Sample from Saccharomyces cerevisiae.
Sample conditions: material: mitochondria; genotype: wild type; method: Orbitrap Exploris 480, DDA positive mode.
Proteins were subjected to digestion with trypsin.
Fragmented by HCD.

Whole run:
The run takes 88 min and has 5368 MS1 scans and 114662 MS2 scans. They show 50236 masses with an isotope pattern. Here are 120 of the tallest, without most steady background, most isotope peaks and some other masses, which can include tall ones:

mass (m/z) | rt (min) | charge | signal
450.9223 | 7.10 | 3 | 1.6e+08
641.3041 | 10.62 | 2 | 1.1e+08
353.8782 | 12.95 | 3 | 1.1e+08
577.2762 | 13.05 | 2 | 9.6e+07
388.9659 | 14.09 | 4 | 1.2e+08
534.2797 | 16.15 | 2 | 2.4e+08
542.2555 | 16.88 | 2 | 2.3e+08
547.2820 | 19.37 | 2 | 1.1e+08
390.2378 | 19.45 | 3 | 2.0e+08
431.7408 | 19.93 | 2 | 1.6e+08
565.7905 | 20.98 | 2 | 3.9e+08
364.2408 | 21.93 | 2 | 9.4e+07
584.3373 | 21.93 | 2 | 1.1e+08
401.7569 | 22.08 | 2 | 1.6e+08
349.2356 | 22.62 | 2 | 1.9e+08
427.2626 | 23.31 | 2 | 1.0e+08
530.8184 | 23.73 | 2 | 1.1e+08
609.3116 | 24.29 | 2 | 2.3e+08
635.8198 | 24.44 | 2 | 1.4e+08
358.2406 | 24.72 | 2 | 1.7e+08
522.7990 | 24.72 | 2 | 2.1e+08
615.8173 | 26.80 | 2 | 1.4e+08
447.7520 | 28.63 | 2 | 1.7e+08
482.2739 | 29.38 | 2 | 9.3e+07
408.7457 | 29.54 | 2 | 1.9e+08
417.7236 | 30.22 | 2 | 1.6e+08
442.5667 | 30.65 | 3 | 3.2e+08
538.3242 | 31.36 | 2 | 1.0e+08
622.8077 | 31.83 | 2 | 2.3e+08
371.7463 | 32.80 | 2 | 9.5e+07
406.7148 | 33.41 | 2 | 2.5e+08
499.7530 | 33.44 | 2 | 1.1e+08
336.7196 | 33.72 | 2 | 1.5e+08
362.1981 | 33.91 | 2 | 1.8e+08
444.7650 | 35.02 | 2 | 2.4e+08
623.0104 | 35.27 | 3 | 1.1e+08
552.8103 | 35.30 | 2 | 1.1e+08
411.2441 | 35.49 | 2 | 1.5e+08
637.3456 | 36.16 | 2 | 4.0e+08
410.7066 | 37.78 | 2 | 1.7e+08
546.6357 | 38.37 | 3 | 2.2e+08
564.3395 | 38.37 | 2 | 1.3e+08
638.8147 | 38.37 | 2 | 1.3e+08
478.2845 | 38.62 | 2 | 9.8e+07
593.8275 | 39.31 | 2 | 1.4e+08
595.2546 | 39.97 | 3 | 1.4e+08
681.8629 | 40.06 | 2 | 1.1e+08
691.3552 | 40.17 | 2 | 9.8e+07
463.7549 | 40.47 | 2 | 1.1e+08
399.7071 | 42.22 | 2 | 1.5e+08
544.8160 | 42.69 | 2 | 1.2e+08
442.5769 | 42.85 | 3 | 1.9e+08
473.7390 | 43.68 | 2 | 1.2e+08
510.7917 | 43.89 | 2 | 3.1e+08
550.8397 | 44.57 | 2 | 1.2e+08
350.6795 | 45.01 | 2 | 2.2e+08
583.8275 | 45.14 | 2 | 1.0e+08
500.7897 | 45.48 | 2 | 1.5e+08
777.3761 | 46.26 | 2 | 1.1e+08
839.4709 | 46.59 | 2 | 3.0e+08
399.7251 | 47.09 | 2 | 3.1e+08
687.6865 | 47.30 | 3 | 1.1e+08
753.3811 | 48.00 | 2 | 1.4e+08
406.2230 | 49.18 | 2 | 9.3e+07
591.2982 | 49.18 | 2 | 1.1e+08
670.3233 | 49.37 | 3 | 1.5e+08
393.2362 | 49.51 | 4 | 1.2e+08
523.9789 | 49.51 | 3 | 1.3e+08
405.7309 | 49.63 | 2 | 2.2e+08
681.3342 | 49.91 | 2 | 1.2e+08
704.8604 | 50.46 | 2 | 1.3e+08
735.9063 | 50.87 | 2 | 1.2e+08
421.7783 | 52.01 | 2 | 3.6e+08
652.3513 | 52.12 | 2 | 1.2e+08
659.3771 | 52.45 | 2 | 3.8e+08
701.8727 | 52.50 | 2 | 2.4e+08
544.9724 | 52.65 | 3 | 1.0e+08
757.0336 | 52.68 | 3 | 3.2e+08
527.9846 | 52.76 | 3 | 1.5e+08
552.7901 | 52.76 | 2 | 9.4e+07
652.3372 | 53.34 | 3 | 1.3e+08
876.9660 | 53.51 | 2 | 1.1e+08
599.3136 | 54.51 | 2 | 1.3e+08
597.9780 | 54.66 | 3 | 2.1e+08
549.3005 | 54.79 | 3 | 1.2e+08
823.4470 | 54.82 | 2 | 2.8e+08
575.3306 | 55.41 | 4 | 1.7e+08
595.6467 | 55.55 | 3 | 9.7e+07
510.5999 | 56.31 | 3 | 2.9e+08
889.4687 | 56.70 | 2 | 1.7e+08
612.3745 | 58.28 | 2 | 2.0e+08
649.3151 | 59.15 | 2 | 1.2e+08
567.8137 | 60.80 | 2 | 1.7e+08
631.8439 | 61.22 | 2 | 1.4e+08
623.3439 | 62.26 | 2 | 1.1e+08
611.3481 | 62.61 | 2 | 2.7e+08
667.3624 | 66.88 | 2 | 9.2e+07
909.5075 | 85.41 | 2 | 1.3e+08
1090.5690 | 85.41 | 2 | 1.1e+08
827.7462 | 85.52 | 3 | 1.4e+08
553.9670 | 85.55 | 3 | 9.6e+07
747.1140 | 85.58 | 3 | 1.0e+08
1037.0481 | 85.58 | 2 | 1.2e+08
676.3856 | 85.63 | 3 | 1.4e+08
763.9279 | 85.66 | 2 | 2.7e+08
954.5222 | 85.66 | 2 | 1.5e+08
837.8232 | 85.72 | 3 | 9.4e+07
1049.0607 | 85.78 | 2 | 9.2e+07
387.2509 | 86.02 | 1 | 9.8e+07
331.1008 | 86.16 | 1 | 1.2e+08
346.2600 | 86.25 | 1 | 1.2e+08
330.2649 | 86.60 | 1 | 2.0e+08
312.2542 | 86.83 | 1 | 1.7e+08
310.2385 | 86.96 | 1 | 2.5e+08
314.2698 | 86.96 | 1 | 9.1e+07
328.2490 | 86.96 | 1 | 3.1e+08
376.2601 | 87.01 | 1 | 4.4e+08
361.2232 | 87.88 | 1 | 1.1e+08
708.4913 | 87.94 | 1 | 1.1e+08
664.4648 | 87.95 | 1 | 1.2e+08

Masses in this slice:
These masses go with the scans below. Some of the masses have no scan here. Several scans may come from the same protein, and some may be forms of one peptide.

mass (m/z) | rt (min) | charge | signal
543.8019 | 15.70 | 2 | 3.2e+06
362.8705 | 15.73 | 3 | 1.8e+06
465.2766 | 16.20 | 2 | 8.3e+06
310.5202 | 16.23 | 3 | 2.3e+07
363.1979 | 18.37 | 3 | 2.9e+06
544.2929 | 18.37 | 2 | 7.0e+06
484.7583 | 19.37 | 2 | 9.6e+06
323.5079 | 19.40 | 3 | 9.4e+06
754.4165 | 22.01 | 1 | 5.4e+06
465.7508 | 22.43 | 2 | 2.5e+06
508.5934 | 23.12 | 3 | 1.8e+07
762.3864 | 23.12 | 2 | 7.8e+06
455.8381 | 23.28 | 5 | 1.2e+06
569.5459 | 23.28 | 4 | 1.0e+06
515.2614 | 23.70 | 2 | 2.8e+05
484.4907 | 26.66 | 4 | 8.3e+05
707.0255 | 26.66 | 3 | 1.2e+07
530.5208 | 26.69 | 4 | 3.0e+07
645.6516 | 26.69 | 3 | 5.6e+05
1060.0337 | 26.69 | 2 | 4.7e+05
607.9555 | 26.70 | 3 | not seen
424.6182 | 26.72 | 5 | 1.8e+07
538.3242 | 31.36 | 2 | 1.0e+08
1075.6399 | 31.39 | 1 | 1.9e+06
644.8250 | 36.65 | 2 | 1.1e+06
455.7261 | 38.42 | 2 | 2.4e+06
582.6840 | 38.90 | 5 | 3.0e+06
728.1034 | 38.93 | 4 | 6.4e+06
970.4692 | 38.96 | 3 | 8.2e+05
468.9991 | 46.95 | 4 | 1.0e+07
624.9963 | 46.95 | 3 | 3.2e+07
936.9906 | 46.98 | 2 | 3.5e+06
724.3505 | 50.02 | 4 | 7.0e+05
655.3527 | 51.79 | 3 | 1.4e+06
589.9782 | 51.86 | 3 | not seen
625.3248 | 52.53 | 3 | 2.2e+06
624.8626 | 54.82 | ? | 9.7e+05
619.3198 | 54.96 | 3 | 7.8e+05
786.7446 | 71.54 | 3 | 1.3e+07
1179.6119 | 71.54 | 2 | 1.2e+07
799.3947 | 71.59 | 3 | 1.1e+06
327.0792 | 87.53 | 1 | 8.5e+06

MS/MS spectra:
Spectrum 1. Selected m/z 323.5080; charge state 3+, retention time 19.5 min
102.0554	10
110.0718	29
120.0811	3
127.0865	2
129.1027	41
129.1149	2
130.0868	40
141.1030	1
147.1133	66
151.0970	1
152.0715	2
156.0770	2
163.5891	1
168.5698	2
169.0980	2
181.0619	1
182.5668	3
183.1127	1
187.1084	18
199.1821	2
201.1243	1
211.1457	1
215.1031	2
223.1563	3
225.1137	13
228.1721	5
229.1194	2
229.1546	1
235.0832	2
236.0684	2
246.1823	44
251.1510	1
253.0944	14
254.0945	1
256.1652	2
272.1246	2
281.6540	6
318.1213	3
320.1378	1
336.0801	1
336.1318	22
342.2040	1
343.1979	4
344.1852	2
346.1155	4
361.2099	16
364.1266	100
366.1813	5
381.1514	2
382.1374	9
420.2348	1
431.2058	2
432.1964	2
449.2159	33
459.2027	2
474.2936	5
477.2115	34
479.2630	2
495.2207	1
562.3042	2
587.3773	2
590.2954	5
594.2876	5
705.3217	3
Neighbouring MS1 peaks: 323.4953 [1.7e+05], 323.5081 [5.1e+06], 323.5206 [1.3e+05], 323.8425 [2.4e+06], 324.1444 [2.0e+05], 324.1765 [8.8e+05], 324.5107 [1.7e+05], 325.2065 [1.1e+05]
Call: EDHILDVK
Estimated probability: 99%
Alternative assignments: none in contention
Protein: Dihydrolipoyl dehydrogenase, mitochondrial (LPD1, P09624)
Peak annotations: a1 at 102.0554; immonium H at 110.0718; y1-H2O at 129.1027; y1-NH3 at 130.0868; y1 at 147.1133; b3-H2O++ at 182.5668; int DV-CO at 187.1084; int LD-CO at 201.1243; int DV at 215.1031; int HI-CO at 223.1563; y2-H2O at 228.1721; int LD at 229.1194; y2-NH3 at 229.1546; y2 at 246.1823; int HI at 251.1510; int DH at 253.0944; int ILD at 342.2040; y3-H2O at 343.1979; y3-NH3 at 344.1852; y3 at 361.2099; b3-H2O at 364.1266; int DHI at 366.1813; b3 at 382.1374; y7++ at 420.2348; y4 at 474.2936; b4-H2O at 477.2115; int DHIL at 479.2630; b4 at 495.2207; y5 at 587.3773; b5-H2O at 590.2954; b6-H2O at 705.3217

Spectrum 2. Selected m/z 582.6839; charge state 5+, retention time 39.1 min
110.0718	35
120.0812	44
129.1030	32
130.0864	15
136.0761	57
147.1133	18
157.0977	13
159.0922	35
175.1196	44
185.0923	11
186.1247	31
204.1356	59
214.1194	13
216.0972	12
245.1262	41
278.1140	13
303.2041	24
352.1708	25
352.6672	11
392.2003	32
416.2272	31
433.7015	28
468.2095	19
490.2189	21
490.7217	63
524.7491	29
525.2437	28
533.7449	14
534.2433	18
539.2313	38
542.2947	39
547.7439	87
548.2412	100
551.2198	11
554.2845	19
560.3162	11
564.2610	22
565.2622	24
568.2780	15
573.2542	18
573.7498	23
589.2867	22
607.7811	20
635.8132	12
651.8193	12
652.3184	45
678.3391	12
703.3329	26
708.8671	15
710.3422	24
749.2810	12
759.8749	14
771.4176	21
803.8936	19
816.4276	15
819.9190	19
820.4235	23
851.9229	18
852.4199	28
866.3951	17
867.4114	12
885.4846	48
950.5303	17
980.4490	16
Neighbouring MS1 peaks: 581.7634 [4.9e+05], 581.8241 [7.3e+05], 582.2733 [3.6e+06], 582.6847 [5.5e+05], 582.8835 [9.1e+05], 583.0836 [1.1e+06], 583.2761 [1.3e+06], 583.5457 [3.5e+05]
Call: TGHGHVNYNNIPSVM[Oxidation]YSHPEVAWVGK
Estimated probability: 99%
Alternative assignments: none in contention
Protein: Dihydrolipoyl dehydrogenase, mitochondrial (LPD1, P09624)
Peak annotations: immonium H at 110.0718; y1-H2O at 129.1030; y1-NH3 at 130.0864; immonium Y at 136.0761; y1 at 147.1133; int VG at 157.0977; immonium W at 159.0922; int PS at 185.0923; y2-H2O at 186.1247; y2 at 204.1356; int VN at 214.1194; int NY at 278.1140; y3 at 303.2041; b7++ at 352.1708; b8++ at 433.7015; b5 at 490.2189; b9++ at 490.7217; b10-NH3++ at 539.2313; b10++ at 547.7439; b10++ isotope at 548.2412; y5 at 560.3162; y15+++ at 568.2780; b6 at 589.2867; y12-CH4SO++ at 678.3391; b7 at 703.3329; y12++ at 710.3422; y13++ at 759.8749; y15-CH4SO++ at 819.9190; y15-CH4SO++ isotope at 820.4235; y15++ at 851.9229; y15++ isotope at 852.4199; b8 at 866.3951; y8 at 885.4846; b9 at 980.4490

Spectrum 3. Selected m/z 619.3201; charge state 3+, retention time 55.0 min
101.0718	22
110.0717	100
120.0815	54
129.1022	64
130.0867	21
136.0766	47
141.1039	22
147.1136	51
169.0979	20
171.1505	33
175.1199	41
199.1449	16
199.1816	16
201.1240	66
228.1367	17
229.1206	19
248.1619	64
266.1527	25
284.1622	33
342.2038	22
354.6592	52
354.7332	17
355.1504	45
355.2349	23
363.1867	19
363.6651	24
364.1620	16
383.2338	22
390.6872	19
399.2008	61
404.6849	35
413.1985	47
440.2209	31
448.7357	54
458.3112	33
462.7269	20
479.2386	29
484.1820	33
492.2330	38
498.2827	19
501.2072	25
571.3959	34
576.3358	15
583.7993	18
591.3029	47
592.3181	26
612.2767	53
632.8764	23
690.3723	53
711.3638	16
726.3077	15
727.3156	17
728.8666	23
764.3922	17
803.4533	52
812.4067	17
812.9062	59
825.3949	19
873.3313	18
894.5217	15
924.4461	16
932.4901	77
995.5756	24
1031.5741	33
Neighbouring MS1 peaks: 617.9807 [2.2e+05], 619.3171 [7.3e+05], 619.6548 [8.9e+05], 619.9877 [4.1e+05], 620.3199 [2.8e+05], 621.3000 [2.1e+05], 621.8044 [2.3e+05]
Call: RN[Ammonia-loss]DDKNVVEIVVEDTK
Estimated probability: 50%
Alternative assignments: RNDDKN[Ammonia-loss]VVEIVVEDTK 20%
Protein: Dihydrolipoyl dehydrogenase, mitochondrial (LPD1, P09624), if the peptide is right
Peak annotations, taking the likeliest candidate: y1-H2O at 129.1022; y1-NH3 at 130.0867; y1 at 147.1136; y2 at 248.1619; int VEI at 342.2038; b6-H2O++ at 354.6592; b6-NH3++ at 355.1504; y3 at 363.1867; b6++ at 363.6651; b7-NH3++ at 404.6849; b7++ at 413.1985; b8++ at 462.7269; b4 at 484.1820; y4 at 492.2330; b10++ at 583.7993; y5 at 591.3029; b5 at 612.2767; y6 at 690.3723; b6 at 726.3077; y7 at 803.4533; b7 at 825.3949; b8 at 924.4461; y8 at 932.4901; y9 at 1031.5741

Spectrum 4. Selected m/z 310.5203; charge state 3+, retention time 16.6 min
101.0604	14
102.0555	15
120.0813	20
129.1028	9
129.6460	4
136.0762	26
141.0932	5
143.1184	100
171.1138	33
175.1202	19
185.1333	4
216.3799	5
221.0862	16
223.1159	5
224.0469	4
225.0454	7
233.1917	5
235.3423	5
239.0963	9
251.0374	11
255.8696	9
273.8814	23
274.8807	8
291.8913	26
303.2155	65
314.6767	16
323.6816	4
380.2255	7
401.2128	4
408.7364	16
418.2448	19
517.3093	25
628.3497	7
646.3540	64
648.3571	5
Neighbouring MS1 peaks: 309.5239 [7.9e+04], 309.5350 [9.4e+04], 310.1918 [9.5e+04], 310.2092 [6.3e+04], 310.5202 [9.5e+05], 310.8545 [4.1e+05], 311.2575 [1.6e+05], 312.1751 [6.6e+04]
Call: IGLEVDKR
Estimated probability: 99%
Alternative assignments: none in contention
Protein: Dihydrolipoyl dehydrogenase, mitochondrial (LPD1, P09624)
Peak annotations: immonium E at 102.0555; a2 at 143.1184; b2 at 171.1138; y1 at 175.1202; y2 at 303.2155; y5-H2O++ at 314.6767; y5++ at 323.6816; y6++ at 380.2255; y3-NH3 at 401.2128; y7++ at 408.7364; y3 at 418.2448; y4 at 517.3093; y5-H2O at 628.3497; y5 at 646.3540

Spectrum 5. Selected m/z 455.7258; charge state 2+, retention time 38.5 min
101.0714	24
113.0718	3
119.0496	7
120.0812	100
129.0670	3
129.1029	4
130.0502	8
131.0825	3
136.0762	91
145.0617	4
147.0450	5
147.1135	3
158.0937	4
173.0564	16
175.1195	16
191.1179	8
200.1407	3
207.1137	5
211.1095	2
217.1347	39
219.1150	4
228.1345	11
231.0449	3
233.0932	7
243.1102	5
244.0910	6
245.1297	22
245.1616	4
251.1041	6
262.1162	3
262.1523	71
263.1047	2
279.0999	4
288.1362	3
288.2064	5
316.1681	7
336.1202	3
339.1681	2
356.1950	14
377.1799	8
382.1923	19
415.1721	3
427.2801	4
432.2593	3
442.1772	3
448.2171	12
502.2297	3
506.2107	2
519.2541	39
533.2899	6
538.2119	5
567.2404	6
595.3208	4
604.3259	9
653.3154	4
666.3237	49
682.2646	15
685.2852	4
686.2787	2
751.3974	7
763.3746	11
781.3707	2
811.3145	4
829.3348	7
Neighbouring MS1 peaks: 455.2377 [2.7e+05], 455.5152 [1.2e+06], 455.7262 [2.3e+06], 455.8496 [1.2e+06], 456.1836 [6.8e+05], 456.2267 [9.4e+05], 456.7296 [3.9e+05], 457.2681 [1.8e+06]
Call: FPFAAN[Deamidated]SR
Estimated probability: 99%
Alternative assignments: none in contention
Protein: Dihydrolipoyl dehydrogenase, mitochondrial (LPD1, P09624)
Peak annotations: immonium F at 120.0812; y1-NH3 at 158.0937; y1 at 175.1195; int FA-CO at 191.1179; a2 at 217.1347; int FA at 219.1150; b2 at 245.1297; y2 at 262.1523; int PFA at 316.1681; y3 at 377.1799; y7++ at 382.1923; y4 at 448.2171; y5-NH3 at 502.2297; y5 at 519.2541; y6 at 666.3237; y7 at 763.3746

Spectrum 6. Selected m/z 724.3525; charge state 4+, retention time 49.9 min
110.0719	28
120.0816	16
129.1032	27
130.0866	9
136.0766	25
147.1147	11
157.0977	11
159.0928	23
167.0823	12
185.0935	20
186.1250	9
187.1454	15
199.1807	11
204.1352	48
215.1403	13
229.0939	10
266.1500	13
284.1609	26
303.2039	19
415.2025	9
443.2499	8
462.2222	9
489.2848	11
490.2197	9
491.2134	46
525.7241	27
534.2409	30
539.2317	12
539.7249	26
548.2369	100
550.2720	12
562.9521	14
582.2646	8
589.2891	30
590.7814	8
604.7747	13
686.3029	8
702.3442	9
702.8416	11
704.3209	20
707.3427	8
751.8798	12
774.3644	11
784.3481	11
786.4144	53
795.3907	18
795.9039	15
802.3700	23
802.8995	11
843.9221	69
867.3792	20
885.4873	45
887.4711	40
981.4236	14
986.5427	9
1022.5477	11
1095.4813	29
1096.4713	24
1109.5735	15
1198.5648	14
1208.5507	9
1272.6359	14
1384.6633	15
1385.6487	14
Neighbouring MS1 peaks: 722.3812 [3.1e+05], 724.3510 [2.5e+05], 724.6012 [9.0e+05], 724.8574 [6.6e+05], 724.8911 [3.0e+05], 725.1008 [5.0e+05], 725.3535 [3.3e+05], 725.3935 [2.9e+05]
Compared with scan 2, this peptide measures about 15.00 Da lighter. The peaks in common include that scan's b5, b6, y1, y2, y3 and y8.
Call: TGHGHVN[Deamidated]YNNIPSVMYSHPEVAWVGK
Estimated probability: 95%
Alternative assignments: none in contention
Protein: Dihydrolipoyl dehydrogenase, mitochondrial (LPD1, P09624)
Peak annotations: immonium H at 110.0719; y1-H2O at 129.1032; y1-NH3 at 130.0866; immonium Y at 136.0766; y1 at 147.1147; int VG at 157.0977; immonium W at 159.0928; int PS-H2O at 167.0823; int PS at 185.0935; y2-H2O at 186.1250; y2 at 204.1352; int NN at 229.0939; int PSV-H2O at 266.1500; int PSV at 284.1609; y3 at 303.2039; int PSVM at 415.2025; y8++ at 443.2499; a5 at 462.2222; y4 at 489.2848; b5 at 490.2197; b9++ at 491.2134; b10-H2O++ at 539.2317; b10-NH3++ at 539.7249; b10++ at 548.2369; y15+++ at 562.9521; b6 at 589.2891; b11++ at 604.7747; b7-H2O at 686.3029; y12++ at 702.3442; y12++ isotope at 702.8416; b7 at 704.3209; y13++ at 751.8798; y14++ at 795.3907; y15++ at 843.9221; b8 at 867.3792; y8 at 885.4873; b9 at 981.4236; y9 at 1022.5477; b10 at 1095.4813; y10 at 1109.5735; b11 at 1208.5507; y11 at 1272.6359

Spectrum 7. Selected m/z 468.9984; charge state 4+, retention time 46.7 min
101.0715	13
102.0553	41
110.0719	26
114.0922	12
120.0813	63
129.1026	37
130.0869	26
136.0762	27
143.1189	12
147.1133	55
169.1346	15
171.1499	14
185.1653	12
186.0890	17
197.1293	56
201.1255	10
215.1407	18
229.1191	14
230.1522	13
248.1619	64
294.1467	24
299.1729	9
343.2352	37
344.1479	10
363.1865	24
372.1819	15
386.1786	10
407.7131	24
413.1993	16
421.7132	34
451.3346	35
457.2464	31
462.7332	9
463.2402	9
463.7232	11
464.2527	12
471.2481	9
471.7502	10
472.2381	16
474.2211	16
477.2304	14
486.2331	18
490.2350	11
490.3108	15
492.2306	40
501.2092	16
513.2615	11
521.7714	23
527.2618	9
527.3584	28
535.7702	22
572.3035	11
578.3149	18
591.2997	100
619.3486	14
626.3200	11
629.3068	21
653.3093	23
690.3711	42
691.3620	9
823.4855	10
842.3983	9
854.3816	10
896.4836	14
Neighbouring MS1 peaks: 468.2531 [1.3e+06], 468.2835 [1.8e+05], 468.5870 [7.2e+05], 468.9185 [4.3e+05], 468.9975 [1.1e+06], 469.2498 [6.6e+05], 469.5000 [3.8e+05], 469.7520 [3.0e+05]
Call: RNDDKNVVEIVVEDTK
Estimated probability: 99%
Alternative assignments: none in contention
Protein: Dihydrolipoyl dehydrogenase, mitochondrial (LPD1, P09624)
Peak annotations: immonium E at 102.0553; y1-H2O at 129.1026; y1-NH3 at 130.0869; y1 at 147.1133; y2-H2O at 230.1522; y2 at 248.1619; int VED at 344.1479; y3 at 363.1865; b6++ at 372.1819; b3 at 386.1786; b7-NH3++ at 413.1993; b7++ at 421.7132; int DKNV at 457.2464; b8-NH3++ at 462.7332; b8++ at 471.2481; b8++ isotope at 471.7502; y4-H2O at 474.2211; y4 at 492.2306; b4 at 501.2092; b9-NH3++ at 527.2618; b9++ at 535.7702; y5 at 591.2997; b5 at 629.3068; y6 at 690.3711; b12++ at 691.3620; b7 at 842.3983

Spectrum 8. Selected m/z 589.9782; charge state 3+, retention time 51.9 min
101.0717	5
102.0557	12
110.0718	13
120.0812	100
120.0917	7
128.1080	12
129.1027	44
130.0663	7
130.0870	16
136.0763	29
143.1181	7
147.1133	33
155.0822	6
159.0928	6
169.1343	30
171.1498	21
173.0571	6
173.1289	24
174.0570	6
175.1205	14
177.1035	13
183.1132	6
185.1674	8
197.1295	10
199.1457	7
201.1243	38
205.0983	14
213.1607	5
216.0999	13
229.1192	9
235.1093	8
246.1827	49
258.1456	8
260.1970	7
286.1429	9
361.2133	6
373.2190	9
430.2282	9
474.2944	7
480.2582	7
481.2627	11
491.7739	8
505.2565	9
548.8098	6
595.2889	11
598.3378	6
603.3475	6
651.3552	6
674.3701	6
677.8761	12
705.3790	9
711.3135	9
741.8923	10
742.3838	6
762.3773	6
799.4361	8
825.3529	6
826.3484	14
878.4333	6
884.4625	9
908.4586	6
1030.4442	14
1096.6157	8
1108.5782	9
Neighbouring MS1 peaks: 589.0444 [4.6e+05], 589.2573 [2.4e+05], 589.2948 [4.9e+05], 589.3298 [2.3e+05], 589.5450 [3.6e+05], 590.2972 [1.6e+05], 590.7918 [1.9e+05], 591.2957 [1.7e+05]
Against scan 1, this peptide measures about 799.41 Da heavier. Shared peaks include that scan's y1, y2, y3 and y4.
Call: DGLEGTVKEDHILDVK
Estimated probability: 99%
Alternative assignments: none in contention
Protein: Dihydrolipoyl dehydrogenase, mitochondrial (LPD1, P09624)
Peak annotations: immonium E at 102.0557; immonium H at 110.0718; y1-H2O at 129.1027; y1-NH3 at 130.0870; y1 at 147.1133; b2 at 173.0571; y2 at 246.1827; a3 at 258.1456; b3 at 286.1429; y3 at 361.2133; y4 at 474.2944; y9++ at 548.8098; y10++ at 598.3378; y13++ at 741.8923; parent++ at 884.4625; y9 at 1096.6157

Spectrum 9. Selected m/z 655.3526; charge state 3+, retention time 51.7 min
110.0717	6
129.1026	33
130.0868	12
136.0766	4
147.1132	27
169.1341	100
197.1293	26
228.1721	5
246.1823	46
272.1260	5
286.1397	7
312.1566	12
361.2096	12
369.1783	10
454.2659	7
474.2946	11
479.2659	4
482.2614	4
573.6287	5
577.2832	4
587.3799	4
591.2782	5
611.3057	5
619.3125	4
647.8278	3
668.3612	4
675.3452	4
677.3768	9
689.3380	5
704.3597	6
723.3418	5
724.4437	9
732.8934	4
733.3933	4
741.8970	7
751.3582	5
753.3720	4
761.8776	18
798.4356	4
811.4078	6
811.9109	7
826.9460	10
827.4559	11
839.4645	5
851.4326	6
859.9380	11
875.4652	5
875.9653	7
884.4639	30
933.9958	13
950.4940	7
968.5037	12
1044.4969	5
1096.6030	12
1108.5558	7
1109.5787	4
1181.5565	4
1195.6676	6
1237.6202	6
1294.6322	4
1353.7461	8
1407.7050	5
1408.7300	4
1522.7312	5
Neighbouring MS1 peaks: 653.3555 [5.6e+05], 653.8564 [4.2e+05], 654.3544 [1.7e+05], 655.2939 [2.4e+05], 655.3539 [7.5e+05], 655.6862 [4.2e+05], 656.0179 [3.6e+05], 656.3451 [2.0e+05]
Compared with scan 8, this peptide measures about 196.12 Da heavier. The peaks in common include that scan's y1, y2, y3, y4, y9 and y13++. Shifted by that mass: that scan's b2 to 369.1783 (b4 here), b3 to 482.2614 (b5 here).
Call: PVDGLEGTVKEDHILDVK
Estimated probability: 99%
Alternative assignments: none in contention
Protein: Dihydrolipoyl dehydrogenase, mitochondrial (LPD1, P09624)
Peak annotations: immonium H at 110.0717; y1-H2O at 129.1026; y1-NH3 at 130.0868; y1 at 147.1132; a2 at 169.1341; b2 at 197.1293; y2-H2O at 228.1721; y2 at 246.1823; int VDG at 272.1260; int DGL at 286.1397; b3 at 312.1566; y3 at 361.2096; b4 at 369.1783; a5 at 454.2659; y4 at 474.2946; int DHIL at 479.2659; b5 at 482.2614; y5 at 587.3799; b6 at 611.3057; y12++ at 677.3768; b13++ at 689.3380; y6 at 724.4437; y13-H2O++ at 732.8934; y13-H2O++ isotope at 733.3933; y13++ at 741.8970; b8-H2O at 751.3582; y14++ at 798.4356; y15++ at 826.9460; y7 at 839.4645; b16++ at 859.9380; y16-H2O++ at 875.4652; y16-H2O++ isotope at 875.9653; y16++ at 884.4639; y17++ at 933.9958; y8-H2O at 950.4940; y8 at 968.5037; y9 at 1096.6030; b11-NH3 at 1108.5558; y10 at 1195.6676; y12 at 1353.7461

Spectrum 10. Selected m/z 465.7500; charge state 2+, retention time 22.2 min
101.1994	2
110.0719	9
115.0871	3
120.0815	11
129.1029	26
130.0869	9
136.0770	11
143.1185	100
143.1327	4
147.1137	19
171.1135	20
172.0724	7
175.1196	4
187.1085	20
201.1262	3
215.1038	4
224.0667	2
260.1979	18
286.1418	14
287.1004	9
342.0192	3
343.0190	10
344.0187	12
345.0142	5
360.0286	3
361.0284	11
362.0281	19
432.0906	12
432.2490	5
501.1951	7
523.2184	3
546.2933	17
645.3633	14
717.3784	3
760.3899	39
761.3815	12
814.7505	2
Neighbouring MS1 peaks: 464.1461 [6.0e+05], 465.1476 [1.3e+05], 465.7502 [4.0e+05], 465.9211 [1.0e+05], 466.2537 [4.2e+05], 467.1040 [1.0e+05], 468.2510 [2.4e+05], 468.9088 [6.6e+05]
Call: GIDVNGDIK
Estimated probability: 99%
Alternative assignments: none in contention
Protein: Dihydrolipoyl dehydrogenase, mitochondrial (LPD1, P09624)
Peak annotations: y1-H2O at 129.1029; y1-NH3 at 130.0869; a2 at 143.1185; y1 at 147.1137; b2 at 171.1135; int NG at 172.0724; int DV-CO at 187.1085; int DV at 215.1038; y2 at 260.1979; b3 at 286.1418; int NGD at 287.1004; y4 at 432.2490; y5 at 546.2933; y6 at 645.3633; y7 at 760.3899

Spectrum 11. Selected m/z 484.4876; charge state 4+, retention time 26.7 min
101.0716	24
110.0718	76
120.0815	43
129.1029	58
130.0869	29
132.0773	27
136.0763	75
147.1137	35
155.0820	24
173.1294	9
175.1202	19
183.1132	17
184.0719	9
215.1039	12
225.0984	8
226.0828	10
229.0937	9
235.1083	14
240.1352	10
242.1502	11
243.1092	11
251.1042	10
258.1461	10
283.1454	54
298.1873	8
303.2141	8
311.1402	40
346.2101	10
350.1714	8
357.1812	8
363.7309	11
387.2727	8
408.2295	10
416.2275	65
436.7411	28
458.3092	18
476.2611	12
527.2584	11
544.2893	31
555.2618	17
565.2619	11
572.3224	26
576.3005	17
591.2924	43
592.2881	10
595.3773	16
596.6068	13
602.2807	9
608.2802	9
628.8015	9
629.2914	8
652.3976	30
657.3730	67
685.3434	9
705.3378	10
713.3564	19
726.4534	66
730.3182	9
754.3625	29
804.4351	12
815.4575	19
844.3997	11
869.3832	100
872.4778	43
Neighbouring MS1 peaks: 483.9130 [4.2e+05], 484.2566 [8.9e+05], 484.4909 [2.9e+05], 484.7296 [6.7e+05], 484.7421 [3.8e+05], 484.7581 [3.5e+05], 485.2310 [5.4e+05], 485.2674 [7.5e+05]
Call: LNNSHLFHQMHTEAQK
Estimated probability: 95%
Alternative assignments: none in contention
Protein: Dihydrolipoyl dehydrogenase, mitochondrial (LPD1, P09624)
Peak annotations: immonium Q at 101.0716; immonium H at 110.0718; immonium F at 120.0815; y1-H2O at 129.1029; y1-NH3 at 130.0869; y1 at 147.1137; y2-NH3 at 258.1461; y3 at 346.2101; y6++ at 357.1812; y9++ at 555.2618; y5 at 576.3005; y10++ at 628.8015; y11++ at 685.3434; y6 at 713.3564; y7 at 844.3997

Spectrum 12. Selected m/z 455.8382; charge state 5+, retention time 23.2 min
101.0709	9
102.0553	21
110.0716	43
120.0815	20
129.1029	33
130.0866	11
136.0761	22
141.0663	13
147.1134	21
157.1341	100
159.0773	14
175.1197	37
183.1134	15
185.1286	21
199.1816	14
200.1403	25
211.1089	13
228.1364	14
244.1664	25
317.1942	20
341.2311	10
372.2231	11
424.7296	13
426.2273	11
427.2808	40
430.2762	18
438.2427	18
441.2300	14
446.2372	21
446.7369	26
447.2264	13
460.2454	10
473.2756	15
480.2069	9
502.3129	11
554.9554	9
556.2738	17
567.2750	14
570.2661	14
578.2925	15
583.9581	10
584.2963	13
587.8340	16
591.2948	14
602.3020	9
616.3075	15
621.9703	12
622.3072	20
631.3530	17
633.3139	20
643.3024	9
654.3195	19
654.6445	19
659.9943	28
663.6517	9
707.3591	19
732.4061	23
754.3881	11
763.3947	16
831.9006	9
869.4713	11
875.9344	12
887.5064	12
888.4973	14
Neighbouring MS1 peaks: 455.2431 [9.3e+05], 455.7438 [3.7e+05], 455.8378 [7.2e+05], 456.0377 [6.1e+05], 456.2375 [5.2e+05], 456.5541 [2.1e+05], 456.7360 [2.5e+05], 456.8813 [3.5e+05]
Call: ALLNNSHLFHQMHTEAQKR
Estimated probability: 99%
Alternative assignments: none in contention
Protein: Dihydrolipoyl dehydrogenase, mitochondrial (LPD1, P09624)
Peak annotations: immonium Q at 101.0709; immonium E at 102.0553; immonium H at 110.0716; immonium F at 120.0815; a2 at 157.1341; y1 at 175.1197; b2 at 185.1286; y7-H2O++ at 426.2273; y4 at 502.3129; y13+++ at 554.9554; y9-NH3++ at 556.2738; y14+++ at 583.9581; y14+++ isotope at 584.2963; y15+++ at 621.9703; y15+++ isotope at 622.3072; y5 at 631.3530; y10++ at 633.3139; y16+++ at 659.9943; y6 at 732.4061; y12-H2O++ at 754.3881; y12++ at 763.3947; y7 at 869.4713

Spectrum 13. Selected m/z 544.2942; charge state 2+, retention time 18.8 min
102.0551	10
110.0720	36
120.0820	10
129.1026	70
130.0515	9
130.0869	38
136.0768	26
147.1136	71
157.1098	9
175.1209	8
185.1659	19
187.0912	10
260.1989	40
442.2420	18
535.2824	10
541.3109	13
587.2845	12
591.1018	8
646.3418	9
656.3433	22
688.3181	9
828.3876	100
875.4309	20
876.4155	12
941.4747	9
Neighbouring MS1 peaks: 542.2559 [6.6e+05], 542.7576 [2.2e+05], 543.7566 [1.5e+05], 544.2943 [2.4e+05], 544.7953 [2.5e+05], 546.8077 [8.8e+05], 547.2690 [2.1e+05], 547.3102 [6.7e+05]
Call: RGIDVN[Deamidated]GDIK
Estimated probability: 98%
Alternative assignments: none in contention
Protein: Dihydrolipoyl dehydrogenase, mitochondrial (LPD1, P09624)
Peak annotations: y1-H2O at 129.1026; y1-NH3 at 130.0869; y1 at 147.1136; y2 at 260.1989; b4 at 442.2420; parent-H2O++ at 535.2824; b5 at 541.3109; y6 at 646.3418; b6 at 656.3433; b8 at 828.3876; b9 at 941.4747

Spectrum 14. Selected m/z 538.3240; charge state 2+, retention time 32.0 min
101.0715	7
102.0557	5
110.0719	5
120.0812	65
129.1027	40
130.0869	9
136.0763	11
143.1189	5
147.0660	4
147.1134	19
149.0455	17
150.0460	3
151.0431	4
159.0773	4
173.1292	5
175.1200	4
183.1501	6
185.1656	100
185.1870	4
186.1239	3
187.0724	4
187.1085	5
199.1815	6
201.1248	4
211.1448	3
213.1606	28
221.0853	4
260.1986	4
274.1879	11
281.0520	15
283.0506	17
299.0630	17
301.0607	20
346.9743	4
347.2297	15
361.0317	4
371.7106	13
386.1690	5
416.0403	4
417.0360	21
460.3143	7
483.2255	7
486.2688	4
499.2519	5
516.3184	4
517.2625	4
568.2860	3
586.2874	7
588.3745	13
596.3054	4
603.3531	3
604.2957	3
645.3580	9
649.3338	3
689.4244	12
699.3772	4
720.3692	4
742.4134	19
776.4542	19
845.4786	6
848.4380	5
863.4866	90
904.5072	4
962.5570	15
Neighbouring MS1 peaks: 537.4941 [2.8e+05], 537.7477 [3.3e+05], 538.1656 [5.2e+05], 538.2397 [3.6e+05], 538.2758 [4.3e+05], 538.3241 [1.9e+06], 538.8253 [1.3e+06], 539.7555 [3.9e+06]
Call: IVSSTGALSLK
Estimated probability: 99%
Alternative assignments: none in contention
Protein: Dihydrolipoyl dehydrogenase, mitochondrial (LPD1, P09624)
Peak annotations: y1-H2O at 129.1027; y1-NH3 at 130.0869; y1 at 147.1134; int TG at 159.0773; int LS-CO at 173.1292; a2 at 185.1656; int VS at 187.1085; int LS at 201.1248; b2 at 213.1606; y2 at 260.1986; y3 at 347.2297; y4 at 460.3143; y6 at 588.3745; y7 at 689.4244; y8 at 776.4542; y9-H2O at 845.4786; y9 at 863.4866; y10 at 962.5570

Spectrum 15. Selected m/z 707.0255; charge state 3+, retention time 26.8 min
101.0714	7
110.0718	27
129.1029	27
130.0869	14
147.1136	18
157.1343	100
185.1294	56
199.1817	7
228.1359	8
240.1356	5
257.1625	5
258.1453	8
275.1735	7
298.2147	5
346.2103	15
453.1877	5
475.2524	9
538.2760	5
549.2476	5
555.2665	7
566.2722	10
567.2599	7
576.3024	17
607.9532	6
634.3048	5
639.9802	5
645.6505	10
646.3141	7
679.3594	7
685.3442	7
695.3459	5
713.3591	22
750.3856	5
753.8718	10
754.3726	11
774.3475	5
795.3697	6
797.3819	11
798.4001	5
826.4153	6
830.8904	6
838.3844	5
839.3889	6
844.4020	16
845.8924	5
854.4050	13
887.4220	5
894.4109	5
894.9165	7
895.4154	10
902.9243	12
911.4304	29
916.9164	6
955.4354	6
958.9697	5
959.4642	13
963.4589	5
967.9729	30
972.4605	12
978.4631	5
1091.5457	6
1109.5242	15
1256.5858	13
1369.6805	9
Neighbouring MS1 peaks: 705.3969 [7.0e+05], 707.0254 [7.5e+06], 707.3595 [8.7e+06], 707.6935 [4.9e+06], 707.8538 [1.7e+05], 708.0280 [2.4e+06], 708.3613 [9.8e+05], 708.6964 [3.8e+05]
Relative to scan 12, this peptide measures about 156.10 Da lighter. Shared peaks include that scan's b2. Shifted by that mass, divided by the ion's charge: scan 12's y4 to 346.2103 (y3 here), y5 to 475.2524 (y4 here), y6 to 576.3024 (y5 here), y7 to 713.3591 (y6 here), y10++ to 555.2665 (y9++ here).
Call: ALLNNSHLFHQMHTEAQK
Estimated probability: 99%
Alternative assignments: none in contention
Protein: Dihydrolipoyl dehydrogenase, mitochondrial (LPD1, P09624)
Peak annotations: immonium Q at 101.0714; immonium H at 110.0718; y1-H2O at 129.1029; y1-NH3 at 130.0869; y1 at 147.1136; a2 at 157.1343; b2 at 185.1294; int LN at 228.1359; y2-H2O at 257.1625; y2-NH3 at 258.1453; y2 at 275.1735; b3 at 298.2147; y3 at 346.2103; int NNSH at 453.1877; y4 at 475.2524; y9++ at 555.2665; y5 at 576.3024; y15+++ at 607.9532; y16+++ at 645.6505; y11++ at 685.3442; y6-H2O at 695.3459; y6 at 713.3591; b7 at 750.3856; y12++ at 753.8718; y12++ isotope at 754.3726; y13++ at 797.3819; y7 at 844.4020; y14-NH3++ at 845.8924; y14++ at 854.4050; b15++ at 887.4220; y15-NH3++ at 902.9243; y15++ at 911.4304; y8-NH3 at 955.4354; y16-H2O++ at 958.9697; y16-NH3++ at 959.4642; y16++ at 967.9729; y8 at 972.4605; b17-NH3++ at 978.4631; y9 at 1109.5242; y10 at 1256.5858; y11 at 1369.6805

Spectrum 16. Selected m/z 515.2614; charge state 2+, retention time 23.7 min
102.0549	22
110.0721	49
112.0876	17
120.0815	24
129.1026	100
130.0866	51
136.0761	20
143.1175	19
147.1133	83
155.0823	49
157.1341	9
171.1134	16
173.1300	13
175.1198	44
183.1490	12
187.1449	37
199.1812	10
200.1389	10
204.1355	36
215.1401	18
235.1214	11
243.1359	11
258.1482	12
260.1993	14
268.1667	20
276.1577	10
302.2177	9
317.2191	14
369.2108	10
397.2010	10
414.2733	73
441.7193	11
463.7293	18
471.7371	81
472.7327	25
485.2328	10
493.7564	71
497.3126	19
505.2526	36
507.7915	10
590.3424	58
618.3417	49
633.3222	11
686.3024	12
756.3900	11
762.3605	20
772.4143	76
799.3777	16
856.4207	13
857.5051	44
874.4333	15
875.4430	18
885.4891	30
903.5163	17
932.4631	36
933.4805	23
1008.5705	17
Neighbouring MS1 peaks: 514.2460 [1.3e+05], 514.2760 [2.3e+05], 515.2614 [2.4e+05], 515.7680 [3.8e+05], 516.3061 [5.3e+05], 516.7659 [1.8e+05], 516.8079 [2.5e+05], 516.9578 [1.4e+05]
Call: PGIEIDEEK
Estimated probability: 99%
Alternative assignments: none in contention
Protein: Dihydrolipoyl dehydrogenase, mitochondrial (LPD1, P09624)
Peak annotations: immonium E at 102.0549; y1-H2O at 129.1026; y1-NH3 at 130.0866; y1 at 147.1133; b2 at 155.0823; y2-H2O at 258.1482; b3 at 268.1667; y2 at 276.1577; y5 at 633.3222; y6 at 762.3605; y7 at 875.4430; y8 at 932.4631

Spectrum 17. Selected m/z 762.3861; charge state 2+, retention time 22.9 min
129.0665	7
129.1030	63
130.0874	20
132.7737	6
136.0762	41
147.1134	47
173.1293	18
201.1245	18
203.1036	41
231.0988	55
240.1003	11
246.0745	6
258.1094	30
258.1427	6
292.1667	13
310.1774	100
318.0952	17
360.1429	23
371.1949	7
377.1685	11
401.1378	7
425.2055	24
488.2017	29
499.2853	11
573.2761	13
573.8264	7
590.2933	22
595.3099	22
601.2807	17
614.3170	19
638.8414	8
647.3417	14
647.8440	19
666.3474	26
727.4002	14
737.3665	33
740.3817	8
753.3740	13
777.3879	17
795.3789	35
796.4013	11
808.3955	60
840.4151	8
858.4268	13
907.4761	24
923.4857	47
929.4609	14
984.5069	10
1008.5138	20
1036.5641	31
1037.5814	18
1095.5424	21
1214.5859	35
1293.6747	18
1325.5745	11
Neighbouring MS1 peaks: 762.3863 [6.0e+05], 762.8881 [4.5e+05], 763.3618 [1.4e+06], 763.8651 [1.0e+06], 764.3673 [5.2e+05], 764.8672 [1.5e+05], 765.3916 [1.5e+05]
Call: TEEQLKEAGIDYK
Estimated probability: 99%
Alternative assignments: none in contention
Protein: Dihydrolipoyl dehydrogenase, mitochondrial (LPD1, P09624)
Peak annotations: int AG at 129.0665; y1-H2O at 129.1030; y1-NH3 at 130.0874; immonium Y at 136.0762; y1 at 147.1134; a2 at 203.1036; b2 at 231.0988; int EQ-H2O at 240.1003; int EQ at 258.1094; y2-H2O at 292.1667; y2 at 310.1774; b3 at 360.1429; int EQL at 371.1949; y3 at 425.2055; b4 at 488.2017; y5 at 595.3099; b5 at 601.2807; y11++ at 647.3417; y11++ isotope at 647.8440; y6 at 666.3474; parent-H2O++ at 753.3740; y7-H2O at 777.3879; b7-H2O at 840.4151; b7 at 858.4268; y8 at 923.4857; b8 at 929.4609; y9 at 1036.5641; b11 at 1214.5859; y11 at 1293.6747
Further peaks fit a co-eluting peptide: LSDDSTVAFSNNQK, charge 2, m/z 763.36; its peaks: b2 at 201.1245; y5 at 590.2933; y7 at 808.3955; y9 at 1008.5138; y10 at 1095.5424

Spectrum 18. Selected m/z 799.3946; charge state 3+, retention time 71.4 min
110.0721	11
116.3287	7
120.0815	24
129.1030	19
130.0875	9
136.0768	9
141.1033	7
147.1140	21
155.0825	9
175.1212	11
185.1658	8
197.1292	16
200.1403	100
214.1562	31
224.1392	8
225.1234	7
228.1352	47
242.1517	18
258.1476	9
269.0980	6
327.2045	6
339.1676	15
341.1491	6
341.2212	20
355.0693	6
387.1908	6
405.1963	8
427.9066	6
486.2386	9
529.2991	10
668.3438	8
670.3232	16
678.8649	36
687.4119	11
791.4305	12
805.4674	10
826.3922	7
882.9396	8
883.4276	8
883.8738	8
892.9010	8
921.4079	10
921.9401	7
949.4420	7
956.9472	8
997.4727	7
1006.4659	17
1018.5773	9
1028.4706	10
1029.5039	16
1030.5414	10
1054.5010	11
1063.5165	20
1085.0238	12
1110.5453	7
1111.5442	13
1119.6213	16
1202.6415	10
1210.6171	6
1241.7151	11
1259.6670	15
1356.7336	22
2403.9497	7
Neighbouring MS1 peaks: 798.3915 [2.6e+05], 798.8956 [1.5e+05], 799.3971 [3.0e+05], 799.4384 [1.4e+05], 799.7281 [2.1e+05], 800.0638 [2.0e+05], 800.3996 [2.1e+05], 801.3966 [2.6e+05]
Call: NIIVATGSEVTPFPGIEIDEEK and a calcium ion in place of two protons (+37.947 Da), position not fixed by the fragments
Estimated probability: 40%
Alternative assignments: none in contention
Protein: Dihydrolipoyl dehydrogenase, mitochondrial (LPD1, P09624), if the peptide is right
Peak annotations: immonium F at 120.0815; y1-H2O at 129.1030; y1-NH3 at 130.0875; y1 at 147.1140; a2 at 200.1403; b2 at 228.1352; y2-H2O at 258.1476; b3 at 341.2212; y3-H2O at 387.1908; y3 at 405.1963; y16++ at 892.9010; y19++ at 1028.4706; y9 at 1029.5039; y20++ at 1085.0238

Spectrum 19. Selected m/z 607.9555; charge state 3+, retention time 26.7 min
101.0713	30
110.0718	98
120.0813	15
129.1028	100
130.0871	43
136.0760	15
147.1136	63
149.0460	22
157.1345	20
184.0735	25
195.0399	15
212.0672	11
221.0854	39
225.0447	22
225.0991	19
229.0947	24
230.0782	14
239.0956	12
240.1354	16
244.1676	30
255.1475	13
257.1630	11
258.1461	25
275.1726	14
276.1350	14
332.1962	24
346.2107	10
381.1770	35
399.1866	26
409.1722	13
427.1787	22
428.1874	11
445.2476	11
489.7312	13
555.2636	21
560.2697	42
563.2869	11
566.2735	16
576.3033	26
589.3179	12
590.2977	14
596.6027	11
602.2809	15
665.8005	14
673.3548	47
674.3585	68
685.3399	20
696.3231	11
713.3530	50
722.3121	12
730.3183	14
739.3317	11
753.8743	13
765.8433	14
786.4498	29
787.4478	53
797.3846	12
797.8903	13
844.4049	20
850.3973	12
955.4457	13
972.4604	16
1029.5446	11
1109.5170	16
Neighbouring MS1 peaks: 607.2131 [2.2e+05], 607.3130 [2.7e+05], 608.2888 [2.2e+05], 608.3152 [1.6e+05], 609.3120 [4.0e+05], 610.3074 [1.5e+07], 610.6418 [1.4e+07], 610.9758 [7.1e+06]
Compared with scan 11, this peptide measures about 113.08 Da lighter. Shared peaks include that scan's y1, y3, y5, y6, y7, y9++ and y11++.
Call: NNSHLFHQMHTEAQK
Estimated probability: 99%
Alternative assignments: none in contention
Protein: Dihydrolipoyl dehydrogenase, mitochondrial (LPD1, P09624)
Peak annotations: immonium Q at 101.0713; immonium H at 110.0718; immonium F at 120.0813; y1-H2O at 129.1028; y1-NH3 at 130.0871; y1 at 147.1136; b2-NH3 at 212.0672; int SH at 225.0991; b2 at 229.0947; y2-H2O at 257.1630; y2-NH3 at 258.1461; y2 at 275.1726; y3 at 346.2107; b8++ at 489.7312; y9++ at 555.2636; b5 at 566.2735; y5 at 576.3033; parent-NH3+++ at 602.2809; b11-NH3++ at 665.8005; y11++ at 685.3399; b6-NH3 at 696.3231; y6 at 713.3530; b12-NH3++ at 730.3183; y12++ at 753.8743; b13-NH3++ at 765.8433; y13++ at 797.3846; y13++ isotope at 797.8903; y7 at 844.4049; b7 at 850.3973; y8-NH3 at 955.4457; y8 at 972.4604; y9 at 1109.5170

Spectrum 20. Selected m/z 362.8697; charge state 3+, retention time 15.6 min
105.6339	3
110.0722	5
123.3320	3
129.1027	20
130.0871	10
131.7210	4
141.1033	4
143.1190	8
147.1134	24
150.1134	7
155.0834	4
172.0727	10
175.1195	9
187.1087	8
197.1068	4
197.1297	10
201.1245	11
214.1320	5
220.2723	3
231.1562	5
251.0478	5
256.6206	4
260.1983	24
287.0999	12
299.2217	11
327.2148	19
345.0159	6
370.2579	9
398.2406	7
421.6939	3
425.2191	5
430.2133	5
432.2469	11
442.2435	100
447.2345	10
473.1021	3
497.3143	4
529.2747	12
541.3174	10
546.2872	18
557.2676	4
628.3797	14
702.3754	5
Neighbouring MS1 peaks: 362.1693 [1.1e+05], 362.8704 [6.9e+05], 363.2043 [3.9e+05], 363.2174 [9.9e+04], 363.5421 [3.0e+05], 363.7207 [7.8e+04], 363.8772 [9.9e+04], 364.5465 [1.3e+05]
Against scan 13, the neutral mass is about 0.99 Da lighter. Shared peaks include that scan's b4, b5, y1 and y2.
Call: RGIDVNGDIK
Estimated probability: 99%
Alternative assignments: none in contention
Protein: Dihydrolipoyl dehydrogenase, mitochondrial (LPD1, P09624)
Peak annotations: y1-H2O at 129.1027; y1-NH3 at 130.0871; y1 at 147.1134; int NG at 172.0727; b2-NH3 at 197.1068; b2 at 214.1320; y2 at 260.1983; int NGD at 287.0999; a3 at 299.2217; b3 at 327.2148; b4-NH3 at 425.2191; y4 at 432.2469; b4 at 442.2435; b5 at 541.3174; y5 at 546.2872

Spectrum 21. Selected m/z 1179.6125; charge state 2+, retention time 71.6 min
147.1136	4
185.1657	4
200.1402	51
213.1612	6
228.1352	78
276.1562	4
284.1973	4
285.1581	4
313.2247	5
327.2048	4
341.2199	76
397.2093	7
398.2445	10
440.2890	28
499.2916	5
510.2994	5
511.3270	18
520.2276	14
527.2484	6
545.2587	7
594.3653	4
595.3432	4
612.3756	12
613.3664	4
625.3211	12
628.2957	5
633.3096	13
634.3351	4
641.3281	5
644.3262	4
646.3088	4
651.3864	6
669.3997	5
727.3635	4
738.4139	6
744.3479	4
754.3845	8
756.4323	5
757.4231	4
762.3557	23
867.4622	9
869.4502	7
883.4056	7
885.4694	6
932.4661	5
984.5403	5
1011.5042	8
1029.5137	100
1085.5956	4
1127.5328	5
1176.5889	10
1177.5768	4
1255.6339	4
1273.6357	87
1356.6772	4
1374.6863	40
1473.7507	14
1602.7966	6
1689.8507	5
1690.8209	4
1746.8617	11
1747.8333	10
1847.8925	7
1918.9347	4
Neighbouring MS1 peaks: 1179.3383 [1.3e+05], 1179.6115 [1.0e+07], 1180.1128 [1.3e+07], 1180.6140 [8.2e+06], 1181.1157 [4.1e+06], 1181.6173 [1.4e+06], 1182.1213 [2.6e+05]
Compared with scan 16, this peptide measures about 1328.70 Da heavier. Shared peaks include that scan's y1, y2, y5, y6 and y8.
Call: NIIVATGSEVTPFPGIEIDEEK
Estimated probability: 99%
Alternative assignments: none in contention
Protein: Dihydrolipoyl dehydrogenase, mitochondrial (LPD1, P09624)
Peak annotations: y1 at 147.1136; int IV-CO at 185.1657; a2 at 200.1402; int IV at 213.1612; b2 at 228.1352; y2 at 276.1562; int IVA at 284.1973; a3 at 313.2247; b3 at 341.2199; int PGIE at 397.2093; b4 at 440.2890; b5 at 511.3270; y4 at 520.2276; b6-H2O at 594.3653; b6-NH3 at 595.3432; b6 at 612.3756; int PGIEID at 625.3211; y5 at 633.3096; int PFPGIE at 641.3281; b7-H2O at 651.3864; b7 at 669.3997; b8-H2O at 738.4139; y6-H2O at 744.3479; b8 at 756.4323; y6 at 762.3557; b9-H2O at 867.4622; b9 at 885.4694; y8 at 932.4661; b10 at 984.5403; y9-H2O at 1011.5042; y9 at 1029.5137; b11 at 1085.5956; y10 at 1176.5889; y11-H2O at 1255.6339; y11 at 1273.6357; y12-H2O at 1356.6772; y12 at 1374.6863; y13 at 1473.7507; y14 at 1602.7966; y16 at 1746.8617; y17 at 1847.8925; y18 at 1918.9347

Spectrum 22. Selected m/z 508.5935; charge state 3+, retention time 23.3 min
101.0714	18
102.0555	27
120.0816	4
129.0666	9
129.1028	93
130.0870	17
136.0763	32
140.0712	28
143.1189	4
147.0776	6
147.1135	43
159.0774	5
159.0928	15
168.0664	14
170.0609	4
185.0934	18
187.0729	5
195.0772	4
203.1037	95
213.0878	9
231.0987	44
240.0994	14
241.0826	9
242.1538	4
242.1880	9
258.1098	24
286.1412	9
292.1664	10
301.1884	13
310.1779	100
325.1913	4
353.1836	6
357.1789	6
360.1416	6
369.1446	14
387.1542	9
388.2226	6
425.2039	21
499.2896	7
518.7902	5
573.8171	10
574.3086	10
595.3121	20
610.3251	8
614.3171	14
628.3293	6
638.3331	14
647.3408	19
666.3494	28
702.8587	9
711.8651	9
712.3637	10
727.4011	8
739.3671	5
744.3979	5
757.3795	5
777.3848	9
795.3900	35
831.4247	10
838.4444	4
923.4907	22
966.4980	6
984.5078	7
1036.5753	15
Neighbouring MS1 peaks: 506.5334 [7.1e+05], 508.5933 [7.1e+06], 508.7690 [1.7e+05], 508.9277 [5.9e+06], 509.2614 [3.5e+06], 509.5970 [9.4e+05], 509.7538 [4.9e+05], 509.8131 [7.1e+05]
The same neutral mass as scan 17, in a different charge state and at about the same time. Shared peaks include that scan's y1, y2, y3, y5, y6, y8, y9 and y11++.
Call: TEEQLKEAGIDYK
Estimated probability: 99%
Alternative assignments: none in contention
Protein: Dihydrolipoyl dehydrogenase, mitochondrial (LPD1, P09624)
Peak annotations: immonium Q at 101.0714; immonium E at 102.0555; int AG at 129.0666; y1-H2O at 129.1028; y1-NH3 at 130.0870; immonium Y at 136.0763; y2-NH3++ at 147.0776; y1 at 147.1135; a2 at 203.1037; b2-H2O at 213.0878; b2 at 231.0987; int EQ-H2O at 240.0994; int LK at 242.1880; int EQ at 258.1098; int GID at 286.1412; y2-H2O at 292.1664; y2 at 310.1779; int AGID at 357.1789; b3 at 360.1416; int EEQ-H2O at 369.1446; int EEQ at 387.1542; y3 at 425.2039; int EQLK at 499.2896; y9++ at 518.7902; y10-H2O++ at 573.8171; y10-NH3++ at 574.3086; y5 at 595.3121; y11-H2O++ at 638.3331; y11++ at 647.3408; y6 at 666.3494; y12-H2O++ at 702.8587; y12++ at 711.8651; y12++ isotope at 712.3637; y7-H2O at 777.3848; y7 at 795.3900; y8 at 923.4907; y9 at 1036.5753
Further peaks fit a co-eluting peptide: WSNELSPGK, charge 2, m/z 509.26; its peaks: y3 at 301.1884; y4 at 388.2226; y7 at 744.3979; y8 at 831.4247

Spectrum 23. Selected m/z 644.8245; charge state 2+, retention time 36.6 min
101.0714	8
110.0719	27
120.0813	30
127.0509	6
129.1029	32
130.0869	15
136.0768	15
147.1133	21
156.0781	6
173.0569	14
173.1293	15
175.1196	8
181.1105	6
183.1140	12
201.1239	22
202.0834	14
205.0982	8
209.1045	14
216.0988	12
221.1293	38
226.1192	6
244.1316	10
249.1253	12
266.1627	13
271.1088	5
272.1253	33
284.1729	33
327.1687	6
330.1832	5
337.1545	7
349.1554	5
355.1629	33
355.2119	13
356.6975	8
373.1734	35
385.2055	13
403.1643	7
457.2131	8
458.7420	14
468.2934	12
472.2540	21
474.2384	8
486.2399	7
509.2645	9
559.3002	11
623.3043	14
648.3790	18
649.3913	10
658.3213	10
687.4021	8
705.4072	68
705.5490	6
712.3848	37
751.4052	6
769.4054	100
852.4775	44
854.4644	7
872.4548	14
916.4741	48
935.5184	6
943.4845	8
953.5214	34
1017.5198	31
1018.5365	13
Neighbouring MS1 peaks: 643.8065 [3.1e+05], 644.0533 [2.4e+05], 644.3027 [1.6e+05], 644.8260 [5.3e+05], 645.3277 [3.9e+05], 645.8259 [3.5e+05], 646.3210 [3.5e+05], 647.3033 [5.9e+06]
Call: GDVTFGPM[Oxidation]LAHK
Estimated probability: 98%
Alternative assignments: none in contention
Protein: Dihydrolipoyl dehydrogenase, mitochondrial (LPD1, P09624)
Peak annotations: immonium H at 110.0719; immonium F at 120.0813; y1-H2O at 129.1029; y1-NH3 at 130.0869; y1 at 147.1133; b2 at 173.0569; int VT-CO at 173.1293; int AH-CO at 181.1105; int VT-H2O at 183.1140; int VT at 201.1239; int FG at 205.0982; int AH at 209.1045; int TF-CO at 221.1293; a3 at 244.1316; int TF at 249.1253; y2-H2O at 266.1627; b3 at 272.1253; y2 at 284.1729; b4-H2O at 355.1629; y3 at 355.2119; y6++ at 356.6975; b4 at 373.1734; y7++ at 385.2055; y8++ at 458.7420; y4 at 468.2934; y9++ at 509.2645; y7-CH4SO at 705.4072; y6 at 712.3848; y7 at 769.4054; y8-CH4SO at 852.4775; y8 at 916.4741; y9-CH4SO at 953.5214; y9 at 1017.5198

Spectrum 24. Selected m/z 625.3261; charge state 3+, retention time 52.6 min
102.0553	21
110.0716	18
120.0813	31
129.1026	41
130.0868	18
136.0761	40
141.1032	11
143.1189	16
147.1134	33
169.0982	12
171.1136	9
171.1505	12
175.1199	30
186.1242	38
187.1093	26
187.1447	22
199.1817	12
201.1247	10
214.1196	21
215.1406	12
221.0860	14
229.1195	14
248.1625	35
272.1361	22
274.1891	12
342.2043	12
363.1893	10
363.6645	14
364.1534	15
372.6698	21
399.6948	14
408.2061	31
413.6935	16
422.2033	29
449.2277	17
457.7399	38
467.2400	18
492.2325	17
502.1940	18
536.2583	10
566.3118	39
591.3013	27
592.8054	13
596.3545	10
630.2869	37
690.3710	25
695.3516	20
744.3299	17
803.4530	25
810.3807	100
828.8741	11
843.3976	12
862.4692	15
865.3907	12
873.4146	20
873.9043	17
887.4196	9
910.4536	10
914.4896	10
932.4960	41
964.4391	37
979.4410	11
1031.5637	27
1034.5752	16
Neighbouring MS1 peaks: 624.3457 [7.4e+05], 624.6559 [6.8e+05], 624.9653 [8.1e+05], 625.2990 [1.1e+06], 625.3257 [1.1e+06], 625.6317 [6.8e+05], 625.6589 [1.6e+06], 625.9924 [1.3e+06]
Relative to scan 7, the neutral mass is about 0.99 Da heavier. The peaks in common include that scan's y1, y2, y3, y4, y5 and y6. Shifted by that mass, divided by the ion's charge: scan 7's b4 to 502.1940, b5 to 630.2869, b6++ to 372.6698, b7 to 843.3976, b7++ to 422.2033.
Call: RN[Deamidated]DDKNVVEIVVEDTK
Estimated probability: 98%
Alternative assignments: none in contention
Protein: Dihydrolipoyl dehydrogenase, mitochondrial (LPD1, P09624)
Peak annotations: immonium E at 102.0553; y1-H2O at 129.1026; y1-NH3 at 130.0868; y1 at 147.1134; y2 at 248.1625; b2 at 272.1361; int VEI at 342.2043; y3 at 363.1893; b6-H2O++ at 363.6645; b6-NH3++ at 364.1534; b6++ at 372.6698; b7-NH3++ at 413.6935; b7++ at 422.2033; y4 at 492.2325; b4 at 502.1940; b9++ at 536.2583; y5 at 591.3013; b10++ at 592.8054; b5 at 630.2869; y6 at 690.3710; b6 at 744.3299; y7 at 803.4530; b7 at 843.3976; y8-H2O at 914.4896; y8 at 932.4960; y9 at 1031.5637

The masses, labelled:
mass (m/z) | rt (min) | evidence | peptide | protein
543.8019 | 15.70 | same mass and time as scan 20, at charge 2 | RGIDVNGDIK | LPD1
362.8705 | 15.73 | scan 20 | RGIDVNGDIK | LPD1
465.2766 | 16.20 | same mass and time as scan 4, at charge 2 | IGLEVDKR | LPD1
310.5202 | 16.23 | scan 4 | IGLEVDKR | LPD1
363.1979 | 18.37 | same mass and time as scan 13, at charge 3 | RGIDVN[Deamidated]GDIK | LPD1
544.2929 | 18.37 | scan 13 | RGIDVN[Deamidated]GDIK | LPD1
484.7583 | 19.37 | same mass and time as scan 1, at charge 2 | EDHILDVK | LPD1
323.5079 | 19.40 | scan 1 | EDHILDVK | LPD1
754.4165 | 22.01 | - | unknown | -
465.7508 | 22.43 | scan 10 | GIDVNGDIK | LPD1
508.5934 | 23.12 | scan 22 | TEEQLKEAGIDYK | LPD1
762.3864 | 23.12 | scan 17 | TEEQLKEAGIDYK | LPD1
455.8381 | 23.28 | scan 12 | ALLNNSHLFHQMHTEAQKR | LPD1
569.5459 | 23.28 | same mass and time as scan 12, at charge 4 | ALLNNSHLFHQMHTEAQKR | LPD1
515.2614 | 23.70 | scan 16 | PGIEIDEEK | LPD1
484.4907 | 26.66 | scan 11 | LNNSHLFHQMHTEAQK | LPD1
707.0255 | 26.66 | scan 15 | ALLNNSHLFHQMHTEAQK | LPD1
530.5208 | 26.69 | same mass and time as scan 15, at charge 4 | ALLNNSHLFHQMHTEAQK | LPD1
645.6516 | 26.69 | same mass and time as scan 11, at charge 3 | LNNSHLFHQMHTEAQK | LPD1
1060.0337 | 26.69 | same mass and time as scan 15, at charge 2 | ALLNNSHLFHQMHTEAQK | LPD1
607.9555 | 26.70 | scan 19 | NNSHLFHQMHTEAQK | LPD1
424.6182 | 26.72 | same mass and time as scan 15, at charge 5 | ALLNNSHLFHQMHTEAQK | LPD1
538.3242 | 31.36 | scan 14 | IVSSTGALSLK | LPD1
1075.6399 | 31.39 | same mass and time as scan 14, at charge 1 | IVSSTGALSLK | LPD1
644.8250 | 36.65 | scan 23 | GDVTFGPM[Oxidation]LAHK | LPD1
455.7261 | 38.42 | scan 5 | FPFAAN[Deamidated]SR | LPD1
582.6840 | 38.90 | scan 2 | TGHGHVNYNNIPSVM[Oxidation]YSHPEVAWVGK | LPD1
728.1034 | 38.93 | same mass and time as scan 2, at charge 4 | TGHGHVNYNNIPSVM[Oxidation]YSHPEVAWVGK | LPD1
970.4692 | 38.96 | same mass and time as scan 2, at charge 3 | TGHGHVNYNNIPSVM[Oxidation]YSHPEVAWVGK | LPD1
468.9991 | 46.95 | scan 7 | RNDDKNVVEIVVEDTK | LPD1
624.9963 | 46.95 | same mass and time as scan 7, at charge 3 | RNDDKNVVEIVVEDTK | LPD1
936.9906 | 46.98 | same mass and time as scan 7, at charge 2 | RNDDKNVVEIVVEDTK | LPD1
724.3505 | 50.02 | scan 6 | TGHGHVN[Deamidated]YNNIPSVMYSHPEVAWVGK | LPD1
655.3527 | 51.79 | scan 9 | PVDGLEGTVKEDHILDVK | LPD1
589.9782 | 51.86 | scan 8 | DGLEGTVKEDHILDVK | LPD1
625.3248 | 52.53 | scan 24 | RN[Deamidated]DDKNVVEIVVEDTK | LPD1
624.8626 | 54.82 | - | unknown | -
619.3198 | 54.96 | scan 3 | RN[Ammonia-loss]DDKNVVEIVVEDTK (uncertain) | LPD1, if the peptide is right
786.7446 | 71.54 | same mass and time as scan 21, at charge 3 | NIIVATGSEVTPFPGIEIDEEK | LPD1
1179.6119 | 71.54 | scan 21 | NIIVATGSEVTPFPGIEIDEEK | LPD1
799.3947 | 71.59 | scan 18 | NIIVATGSEVTPFPGIEIDEEK plus a calcium ion in place of two protons (+37.947 Da), site not determined (only a guess) | LPD1, if the peptide is right
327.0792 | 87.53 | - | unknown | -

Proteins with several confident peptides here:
- Scans 1, 2, 4, 5, 6, 7, 8, 9, 10, 11, 12, 13, 14, 15, 16, 17, 19, 20, 21, 22, 23 and 24: 18 peptides of Dihydrolipoyl dehydrogenase, mitochondrial (LPD1, P09624). These scans cover residues 75-102, 151-201, 273-288, 318-325, 345-356, 370-408 and 412-419 of its 499 residues. Scans 3 and 18 may belong here too.